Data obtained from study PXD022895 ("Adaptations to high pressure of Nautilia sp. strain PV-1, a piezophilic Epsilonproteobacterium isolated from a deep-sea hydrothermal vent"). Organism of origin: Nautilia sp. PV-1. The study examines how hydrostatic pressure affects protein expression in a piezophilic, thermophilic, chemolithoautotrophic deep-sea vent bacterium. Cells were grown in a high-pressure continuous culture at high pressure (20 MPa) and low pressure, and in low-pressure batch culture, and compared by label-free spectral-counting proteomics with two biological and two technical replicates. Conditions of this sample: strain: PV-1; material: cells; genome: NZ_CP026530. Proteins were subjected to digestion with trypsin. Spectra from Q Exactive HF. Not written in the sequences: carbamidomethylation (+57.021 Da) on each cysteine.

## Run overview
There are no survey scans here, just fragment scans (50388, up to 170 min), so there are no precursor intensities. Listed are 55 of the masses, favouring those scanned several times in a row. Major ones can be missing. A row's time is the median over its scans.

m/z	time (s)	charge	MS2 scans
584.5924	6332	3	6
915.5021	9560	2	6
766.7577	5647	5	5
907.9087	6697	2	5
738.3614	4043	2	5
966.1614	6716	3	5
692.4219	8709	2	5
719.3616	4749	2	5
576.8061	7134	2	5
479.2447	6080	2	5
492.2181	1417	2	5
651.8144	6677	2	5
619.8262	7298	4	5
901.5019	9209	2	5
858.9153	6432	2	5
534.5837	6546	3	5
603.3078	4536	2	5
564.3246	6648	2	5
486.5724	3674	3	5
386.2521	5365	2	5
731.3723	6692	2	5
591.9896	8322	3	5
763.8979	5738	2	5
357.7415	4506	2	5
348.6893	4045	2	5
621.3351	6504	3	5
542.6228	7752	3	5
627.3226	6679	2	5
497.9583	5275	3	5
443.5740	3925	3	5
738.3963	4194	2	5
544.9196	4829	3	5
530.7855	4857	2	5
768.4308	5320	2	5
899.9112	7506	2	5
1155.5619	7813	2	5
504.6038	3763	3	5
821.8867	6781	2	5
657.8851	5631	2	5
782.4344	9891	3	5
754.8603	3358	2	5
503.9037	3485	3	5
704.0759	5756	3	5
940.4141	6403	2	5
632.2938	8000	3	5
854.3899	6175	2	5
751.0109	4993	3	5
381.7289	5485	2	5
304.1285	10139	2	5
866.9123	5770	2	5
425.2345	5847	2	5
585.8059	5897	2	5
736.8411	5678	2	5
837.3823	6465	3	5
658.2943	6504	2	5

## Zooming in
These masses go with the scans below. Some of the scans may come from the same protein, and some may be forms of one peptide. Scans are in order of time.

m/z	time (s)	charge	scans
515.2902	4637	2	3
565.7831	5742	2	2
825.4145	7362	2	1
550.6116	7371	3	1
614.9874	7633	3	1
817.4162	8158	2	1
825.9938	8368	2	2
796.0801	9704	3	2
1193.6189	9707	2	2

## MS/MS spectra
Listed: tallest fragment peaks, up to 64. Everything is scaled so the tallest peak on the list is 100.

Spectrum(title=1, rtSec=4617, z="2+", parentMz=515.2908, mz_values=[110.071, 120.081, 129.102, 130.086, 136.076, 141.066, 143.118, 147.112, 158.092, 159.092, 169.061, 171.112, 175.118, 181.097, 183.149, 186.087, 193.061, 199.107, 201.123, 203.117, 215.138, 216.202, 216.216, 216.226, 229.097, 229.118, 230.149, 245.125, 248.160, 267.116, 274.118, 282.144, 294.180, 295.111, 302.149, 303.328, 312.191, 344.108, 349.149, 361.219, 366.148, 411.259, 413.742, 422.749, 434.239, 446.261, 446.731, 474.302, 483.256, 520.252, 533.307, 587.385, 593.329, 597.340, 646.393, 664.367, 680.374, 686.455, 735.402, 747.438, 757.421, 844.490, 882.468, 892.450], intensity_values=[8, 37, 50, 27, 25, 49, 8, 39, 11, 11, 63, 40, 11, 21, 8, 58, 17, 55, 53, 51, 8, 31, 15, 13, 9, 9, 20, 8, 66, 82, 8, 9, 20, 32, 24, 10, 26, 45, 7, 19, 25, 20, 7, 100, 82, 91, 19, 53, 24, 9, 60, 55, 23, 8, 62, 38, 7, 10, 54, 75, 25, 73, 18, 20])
Sequences that fit:
1. ANPTIVWTK [99%]
Protein: Isocitrate dehydrogenase [NADP] (NAMH_1235, B9L5J0, Nautilia profundicola)
Ions assigned:
y1-H2O: 129.102
y1-NH3: 130.086
y1: 147.112
a2: 158.092
immonium W: 159.092
b2-NH3: 169.061
b2: 186.087
y2-H2O: 230.149
y2: 248.160
internal-PTI-H2O: 294.180
internal-PTI: 312.191
internal-PTIV: 411.259
y7-H2O 2+: 413.742
y7 2+: 422.749
y3: 434.239
y4: 533.307
internal-PTIVW: 597.340
y5: 646.393
y6: 747.438
y7: 844.490

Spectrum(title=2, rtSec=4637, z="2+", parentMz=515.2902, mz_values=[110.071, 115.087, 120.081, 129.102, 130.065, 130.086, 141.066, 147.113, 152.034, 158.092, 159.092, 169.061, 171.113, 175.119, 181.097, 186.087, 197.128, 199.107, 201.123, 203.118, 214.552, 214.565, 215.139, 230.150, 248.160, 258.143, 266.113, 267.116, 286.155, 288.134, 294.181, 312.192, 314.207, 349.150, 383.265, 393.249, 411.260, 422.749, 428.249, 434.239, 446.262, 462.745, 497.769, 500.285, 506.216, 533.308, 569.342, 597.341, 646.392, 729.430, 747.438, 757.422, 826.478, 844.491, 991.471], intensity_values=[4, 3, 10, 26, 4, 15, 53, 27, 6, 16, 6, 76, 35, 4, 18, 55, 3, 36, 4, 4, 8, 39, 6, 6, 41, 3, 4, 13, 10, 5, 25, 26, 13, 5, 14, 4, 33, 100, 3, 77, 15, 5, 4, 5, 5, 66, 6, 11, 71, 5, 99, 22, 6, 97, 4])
Same precursor as scan 1 and at about the same time. Shared peaks include scan 1's y1, y2, y3, y4, y5, y6, y7 and y7 2+.
Sequences that fit:
1. ANPTIVWTK [99%]
Protein: Isocitrate dehydrogenase [NADP] (NAMH_1235, B9L5J0, Nautilia profundicola)
Ions assigned:
y1-H2O: 129.102
y1-NH3: 130.086
y1: 147.113
a2: 158.092
immonium W: 159.092
b2-NH3: 169.061
internal-PT-CO: 171.113
internal-PT-H2O: 181.097
b2: 186.087
internal-TI-H2O: 197.128
internal-PT: 199.107
internal-TI: 215.139
y2-H2O: 230.150
y2: 248.160
b3-NH3: 266.113
internal-VW: 286.155
internal-WT: 288.134
internal-PTI-H2O: 294.181
internal-PTI: 312.192
internal-TIV: 314.207
internal-PTIV: 411.260
y7 2+: 422.749
y3: 434.239
internal-TIVW: 500.285
y4: 533.308
internal-PTIVW: 597.341
y5: 646.392
y6-H2O: 729.430
y6: 747.438
y7-H2O: 826.478
y7: 844.491

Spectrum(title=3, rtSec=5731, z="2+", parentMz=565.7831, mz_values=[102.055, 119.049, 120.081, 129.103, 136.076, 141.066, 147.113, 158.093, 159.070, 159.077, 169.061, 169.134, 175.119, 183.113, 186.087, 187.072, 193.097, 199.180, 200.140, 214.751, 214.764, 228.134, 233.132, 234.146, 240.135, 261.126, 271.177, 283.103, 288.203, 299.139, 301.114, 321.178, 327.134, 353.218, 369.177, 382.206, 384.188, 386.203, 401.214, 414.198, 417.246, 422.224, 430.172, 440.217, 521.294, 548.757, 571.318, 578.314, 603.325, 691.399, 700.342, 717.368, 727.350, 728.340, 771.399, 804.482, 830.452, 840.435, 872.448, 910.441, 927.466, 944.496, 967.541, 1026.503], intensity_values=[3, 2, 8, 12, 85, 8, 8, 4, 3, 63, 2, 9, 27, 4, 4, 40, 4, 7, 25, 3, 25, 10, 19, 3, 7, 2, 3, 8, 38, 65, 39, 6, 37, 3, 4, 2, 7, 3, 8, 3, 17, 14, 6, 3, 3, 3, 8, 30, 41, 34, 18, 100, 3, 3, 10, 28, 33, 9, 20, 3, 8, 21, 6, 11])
Sequences that fit:
1. DANINWELR [99%]
Protein: Isocitrate dehydrogenase [NADP] (NAMH_1235, B9L5J0, Nautilia profundicola)
Ions assigned:
immonium E: 102.055
y1-NH3: 158.093
a2: 159.077
b2-H2O: 169.061
y1: 175.119
internal-AN: 186.087
b2: 187.072
internal-NI-CO: 200.140
internal-NI: 228.134
y2-NH3: 271.177
b3-H2O: 283.103
y2: 288.203
b3: 301.114
a4: 386.203
b4: 414.198
y3: 417.246
internal-NWE: 430.172
y4: 603.325
y5-NH3: 700.342
y5: 717.368
y6: 830.452
y7-NH3: 927.466
y7: 944.496

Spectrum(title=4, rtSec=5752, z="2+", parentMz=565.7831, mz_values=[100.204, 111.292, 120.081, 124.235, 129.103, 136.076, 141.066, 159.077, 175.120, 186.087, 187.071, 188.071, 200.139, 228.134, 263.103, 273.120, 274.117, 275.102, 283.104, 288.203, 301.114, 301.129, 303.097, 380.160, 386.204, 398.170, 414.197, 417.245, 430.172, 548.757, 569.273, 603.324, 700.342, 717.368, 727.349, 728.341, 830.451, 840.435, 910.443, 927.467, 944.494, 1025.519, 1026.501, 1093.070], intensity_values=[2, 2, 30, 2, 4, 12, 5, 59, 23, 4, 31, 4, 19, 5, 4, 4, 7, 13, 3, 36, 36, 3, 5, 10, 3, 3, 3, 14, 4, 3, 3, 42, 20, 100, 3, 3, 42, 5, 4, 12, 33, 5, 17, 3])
The same precursor as scan 3 and at about the same time. Shared peaks include scan 3's b4, y1, y2, y3, y4, y5, y6 and y7.
Sequences that fit:
1. DANINWELR [99%]
Protein: Isocitrate dehydrogenase [NADP] (NAMH_1235, B9L5J0, Nautilia profundicola)
Ions assigned:
a2: 159.077
y1: 175.120
internal-AN: 186.087
b2: 187.071
internal-NI-CO: 200.139
internal-NI: 228.134
a3: 273.120
b3-H2O: 283.104
y2: 288.203
b3: 301.114
internal-NW: 301.129
a4: 386.204
b4: 414.197
y3: 417.245
internal-NWE: 430.172
y4: 603.324
y5-NH3: 700.342
y5: 717.368
y6: 830.451
y7-NH3: 927.467
y7: 944.494

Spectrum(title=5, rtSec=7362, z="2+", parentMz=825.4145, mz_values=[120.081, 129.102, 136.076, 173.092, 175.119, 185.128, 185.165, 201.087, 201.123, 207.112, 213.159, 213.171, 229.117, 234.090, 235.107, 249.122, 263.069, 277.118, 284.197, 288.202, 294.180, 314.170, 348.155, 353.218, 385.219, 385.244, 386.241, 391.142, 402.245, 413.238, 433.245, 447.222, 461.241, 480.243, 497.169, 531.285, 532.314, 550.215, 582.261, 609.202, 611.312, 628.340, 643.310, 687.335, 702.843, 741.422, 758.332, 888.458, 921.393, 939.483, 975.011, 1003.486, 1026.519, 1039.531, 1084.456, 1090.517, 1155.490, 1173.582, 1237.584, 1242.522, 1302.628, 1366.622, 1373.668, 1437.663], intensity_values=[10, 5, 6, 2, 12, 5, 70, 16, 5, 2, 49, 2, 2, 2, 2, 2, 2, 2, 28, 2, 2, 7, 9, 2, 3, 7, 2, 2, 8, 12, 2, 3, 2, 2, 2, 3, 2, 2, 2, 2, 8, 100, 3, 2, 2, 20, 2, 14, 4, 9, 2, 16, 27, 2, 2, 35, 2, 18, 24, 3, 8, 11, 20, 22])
Sequences that fit:
1. VIAEFSDM[Oxidation]LPENLR [99%]
Protein: Isocitrate dehydrogenase [NADP] (NAMH_1235, B9L5J0, Nautilia profundicola)
Ions assigned:
immonium F: 120.081
internal-AE-CO: 173.092
y1: 175.119
internal-IA: 185.128
a2: 185.165
internal-AE: 201.087
internal-FS-CO: 207.112
b2: 213.159
internal-FS: 235.107
internal-EF-CO: 249.122
internal-DM[Oxidation]: 263.069
internal-EF: 277.118
b3: 284.197
y2: 288.202
internal-IAE: 314.170
internal-AEF: 348.155
y3-NH3: 385.219
a4: 385.244
y3: 402.245
b4: 413.238
internal-IAEF: 461.241
internal-FSDM[Oxidation]: 497.169
y4: 531.285
y5-NH3: 611.312
y5: 628.340
y6: 741.422
y7: 888.458
y8-CH4SO: 939.483
y8: 1003.486
y9-CH4SO: 1026.519
y9: 1090.517
y10-CH4SO: 1173.582
y10: 1237.584
y11-CH4SO: 1302.628
y11: 1366.622
y12-CH4SO: 1373.668
y12: 1437.663

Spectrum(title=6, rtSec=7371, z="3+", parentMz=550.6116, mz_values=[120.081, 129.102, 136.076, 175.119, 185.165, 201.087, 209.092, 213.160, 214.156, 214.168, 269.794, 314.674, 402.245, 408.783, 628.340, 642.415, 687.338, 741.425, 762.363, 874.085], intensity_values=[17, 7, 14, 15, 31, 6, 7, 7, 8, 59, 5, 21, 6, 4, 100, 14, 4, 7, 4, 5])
Same neutral mass as scan 5, at another charge and at about the same time. Recurring here: that scan's b2, y1, y3, y5 and y6.
Sequences that fit:
1. VIAEFSDM[Oxidation]LPENLR [90%]
Protein: Isocitrate dehydrogenase [NADP] (NAMH_1235, B9L5J0, Nautilia profundicola)
Ions assigned:
immonium F: 120.081
y1: 175.119
a2: 185.165
internal-AE: 201.087
b2: 213.160
y5 2+: 314.674
y3: 402.245
y5: 628.340
y6: 741.425
b7: 762.363

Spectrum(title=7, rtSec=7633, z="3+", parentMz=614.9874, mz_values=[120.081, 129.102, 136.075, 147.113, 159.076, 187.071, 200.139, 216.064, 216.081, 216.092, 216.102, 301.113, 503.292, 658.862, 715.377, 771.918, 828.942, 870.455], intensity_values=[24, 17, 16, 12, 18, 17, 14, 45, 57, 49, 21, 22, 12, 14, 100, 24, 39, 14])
Sequences that fit:
1. DANINWELRDISLAGR [90%]
Protein: Isocitrate dehydrogenase [NADP] (NAMH_1235, B9L5J0, Nautilia profundicola)
Ions assigned:
a2: 159.076
b2: 187.071
b3: 301.113
y5: 503.292
y12 2+: 715.377
y13 2+: 771.918
y14 2+: 828.942

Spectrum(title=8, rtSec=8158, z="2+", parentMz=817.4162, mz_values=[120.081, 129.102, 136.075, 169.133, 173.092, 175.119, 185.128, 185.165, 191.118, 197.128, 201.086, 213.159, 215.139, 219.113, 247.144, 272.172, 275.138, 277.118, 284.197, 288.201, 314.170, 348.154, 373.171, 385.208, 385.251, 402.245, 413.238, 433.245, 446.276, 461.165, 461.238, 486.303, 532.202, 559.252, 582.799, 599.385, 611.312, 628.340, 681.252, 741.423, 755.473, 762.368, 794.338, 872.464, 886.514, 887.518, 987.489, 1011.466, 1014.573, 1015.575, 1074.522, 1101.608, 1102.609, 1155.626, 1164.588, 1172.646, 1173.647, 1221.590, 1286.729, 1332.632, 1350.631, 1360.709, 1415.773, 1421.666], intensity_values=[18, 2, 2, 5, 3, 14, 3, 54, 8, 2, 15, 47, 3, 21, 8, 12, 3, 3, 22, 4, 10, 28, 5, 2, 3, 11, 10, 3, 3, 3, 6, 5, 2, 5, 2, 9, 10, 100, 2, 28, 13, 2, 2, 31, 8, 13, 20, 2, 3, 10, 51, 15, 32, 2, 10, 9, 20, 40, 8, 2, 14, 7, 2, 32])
Against scan 6, the neutral mass is about 16.00 Da lighter. Recurring here: scan 6's b2, b7, y1, y3, y5 and y6.
Sequences that fit:
1. VIAEFSDMLPENLR [99%]
Protein: Isocitrate dehydrogenase [NADP] (NAMH_1235, B9L5J0, Nautilia profundicola)
Ions assigned:
immonium F: 120.081
internal-AE-CO: 173.092
y1: 175.119
internal-IA: 185.128
a2: 185.165
internal-AE: 201.086
b2: 213.159
internal-EF: 277.118
b3: 284.197
y2: 288.201
internal-IAE: 314.170
internal-AEF: 348.154
y3: 402.245
b4: 413.238
internal-IAEF: 461.238
y5-NH3: 611.312
y5: 628.340
y6: 741.423
b7: 762.368
y7: 872.464
y8: 987.489
y9: 1074.522
y10: 1221.590
y11-H2O: 1332.632
y11: 1350.631
y12: 1421.666

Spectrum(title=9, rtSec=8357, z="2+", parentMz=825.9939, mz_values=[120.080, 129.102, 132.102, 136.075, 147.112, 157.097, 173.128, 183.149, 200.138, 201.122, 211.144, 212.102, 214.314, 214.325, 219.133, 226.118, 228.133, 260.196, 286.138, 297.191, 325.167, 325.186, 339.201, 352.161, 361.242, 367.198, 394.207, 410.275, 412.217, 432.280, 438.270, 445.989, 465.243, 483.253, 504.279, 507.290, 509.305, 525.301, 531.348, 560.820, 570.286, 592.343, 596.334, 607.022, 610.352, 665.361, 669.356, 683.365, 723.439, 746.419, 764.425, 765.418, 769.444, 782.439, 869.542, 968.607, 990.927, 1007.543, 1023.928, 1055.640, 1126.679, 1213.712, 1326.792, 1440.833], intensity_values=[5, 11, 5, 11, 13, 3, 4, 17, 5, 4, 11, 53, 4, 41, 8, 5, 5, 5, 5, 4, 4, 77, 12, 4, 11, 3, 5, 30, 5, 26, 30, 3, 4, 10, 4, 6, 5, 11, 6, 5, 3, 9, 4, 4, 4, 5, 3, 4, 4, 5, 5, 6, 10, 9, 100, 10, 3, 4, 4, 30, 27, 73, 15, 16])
Sequences that fit:
1. LPNISASVPQLVATIK [99%]
Protein: Isocitrate dehydrogenase [NADP] (NAMH_1235, B9L5J0, Nautilia profundicola)
Ions assigned:
y1-H2O: 129.102
y1: 147.112
internal-IS-CO: 173.128
a2: 183.149
internal-NI-CO: 200.138
internal-IS: 201.122
b2: 211.144
internal-PN: 212.102
internal-PQ: 226.118
internal-NI: 228.133
y2: 260.196
a3: 297.191
b3: 325.186
internal-PQL: 339.201
y3: 361.242
a4: 410.275
internal-PNIS: 412.217
y4: 432.280
b4: 438.270
internal-PNISA: 483.253
b5-H2O: 507.290
internal-PQLVA: 509.305
b5: 525.301
y5: 531.348
internal-PNISAS: 570.286
b6: 596.334
internal-PQLVAT: 610.352
b7-H2O: 665.361
b7: 683.365
b8-H2O: 764.425
b8-NH3: 765.418
y15 2+: 769.444
b8: 782.439
y8: 869.542
y9: 968.607
b10: 1007.543
y10: 1055.640
y11: 1126.679
y12: 1213.712
y13: 1326.792
y14: 1440.833

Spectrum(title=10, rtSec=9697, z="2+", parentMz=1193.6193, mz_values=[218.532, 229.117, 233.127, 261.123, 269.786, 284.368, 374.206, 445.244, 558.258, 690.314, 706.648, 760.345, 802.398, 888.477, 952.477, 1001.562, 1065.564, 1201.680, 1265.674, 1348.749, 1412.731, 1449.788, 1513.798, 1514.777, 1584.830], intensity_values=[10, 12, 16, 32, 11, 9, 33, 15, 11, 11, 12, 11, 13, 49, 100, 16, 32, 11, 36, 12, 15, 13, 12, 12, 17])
Sequences that fit:
1. IDEAPYLATFSLLPIM[Oxidation]EAFTK [90%]
Protein: Isocitrate dehydrogenase [NADP] (NAMH_1235, B9L5J0, Nautilia profundicola)
Ions assigned:
b2: 229.117
internal-PY-CO: 233.127
internal-PY: 261.123
internal-PYL: 374.206
internal-APYL: 445.244
internal-PIM[Oxidation]EA: 558.258
b7: 802.398
y8-CH4SO: 888.477
y8: 952.477
y9-CH4SO: 1001.562
y9: 1065.564
y11-CH4SO: 1201.680
y11: 1265.674
y12-CH4SO: 1348.749
y12: 1412.731
y13-CH4SO: 1449.788
y13: 1513.798
y14: 1584.830

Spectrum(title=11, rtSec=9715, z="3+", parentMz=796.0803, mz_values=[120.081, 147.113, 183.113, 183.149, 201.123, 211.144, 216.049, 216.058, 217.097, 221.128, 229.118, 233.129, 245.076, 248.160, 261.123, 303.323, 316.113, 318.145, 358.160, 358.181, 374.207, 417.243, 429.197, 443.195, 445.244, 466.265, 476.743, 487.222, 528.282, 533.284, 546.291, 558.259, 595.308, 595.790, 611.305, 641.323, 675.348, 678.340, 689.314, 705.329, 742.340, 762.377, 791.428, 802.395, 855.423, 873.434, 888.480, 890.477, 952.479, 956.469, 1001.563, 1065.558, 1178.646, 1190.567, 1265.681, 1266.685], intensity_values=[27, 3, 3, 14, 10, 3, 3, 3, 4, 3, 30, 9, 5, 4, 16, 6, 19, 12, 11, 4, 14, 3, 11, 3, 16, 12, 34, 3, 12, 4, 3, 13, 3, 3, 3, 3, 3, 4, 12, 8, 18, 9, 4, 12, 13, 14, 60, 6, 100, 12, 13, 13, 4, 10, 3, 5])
The same neutral mass as scan 10, at another charge and at about the same time. Recurring here: scan 10's b2, b7, y8, y9 and y11.
Sequences that fit:
1. IDEAPYLATFSLLPIM[Oxidation]EAFTK [99%]
Protein: Isocitrate dehydrogenase [NADP] (NAMH_1235, B9L5J0, Nautilia profundicola)
Ions assigned:
immonium F: 120.081
y1: 147.113
internal-LP-CO: 183.149
a2: 201.123
internal-LP: 211.144
b2: 229.118
internal-PY-CO: 233.129
internal-DE: 245.076
y2: 248.160
internal-PY: 261.123
internal-DEA: 316.113
b3: 358.160
internal-PIM[Oxidation]: 358.181
internal-PYL: 374.207
b4: 429.197
internal-APYL: 445.244
y4: 466.265
y8 2+: 476.743
internal-PIM[Oxidation]E: 487.222
y9 2+: 533.284
internal-PYLAT: 546.291
internal-PIM[Oxidation]EA: 558.259
y5: 595.308
y6-CH4SO: 678.340
b6: 689.314
internal-PIM[Oxidation]EAF: 705.329
y6: 742.340
y7-CH4SO: 791.428
b7: 802.395
y7: 855.423
b8: 873.434
y8-CH4SO: 888.480
y8: 952.479
b9-H2O: 956.469
y9-CH4SO: 1001.563
y9: 1065.558
y10: 1178.646
b11-H2O: 1190.567
y11: 1265.681
y11 isotope: 1266.685

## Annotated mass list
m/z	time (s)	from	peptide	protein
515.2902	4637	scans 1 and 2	ANPTIVWTK	Isocitrate dehydrogenase [NADP] (B9L5J0)
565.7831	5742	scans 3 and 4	DANINWELR	Isocitrate dehydrogenase [NADP] (B9L5J0)
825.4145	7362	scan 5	VIAEFSDM[Oxidation]LPENLR	Isocitrate dehydrogenase [NADP] (B9L5J0)
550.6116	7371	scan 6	VIAEFSDM[Oxidation]LPENLR	Isocitrate dehydrogenase [NADP] (B9L5J0)
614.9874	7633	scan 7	DANINWELRDISLAGR	Isocitrate dehydrogenase [NADP] (B9L5J0)
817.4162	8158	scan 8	VIAEFSDMLPENLR	Isocitrate dehydrogenase [NADP] (B9L5J0)
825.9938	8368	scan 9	LPNISASVPQLVATIK	Isocitrate dehydrogenase [NADP] (B9L5J0)
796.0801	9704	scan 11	IDEAPYLATFSLLPIM[Oxidation]EAFTK	Isocitrate dehydrogenase [NADP] (B9L5J0)
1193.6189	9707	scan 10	IDEAPYLATFSLLPIM[Oxidation]EAFTK	Isocitrate dehydrogenase [NADP] (B9L5J0)

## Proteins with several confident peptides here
- Scans 1, 2, 3, 4, 5, 6, 7, 8, 9, 10 and 11: 6 peptides of Isocitrate dehydrogenase [NADP] (NAMH_1235, B9L5J0, Nautilia profundicola). These scans cover residues 2-61 and 83-98 of its 739 residues.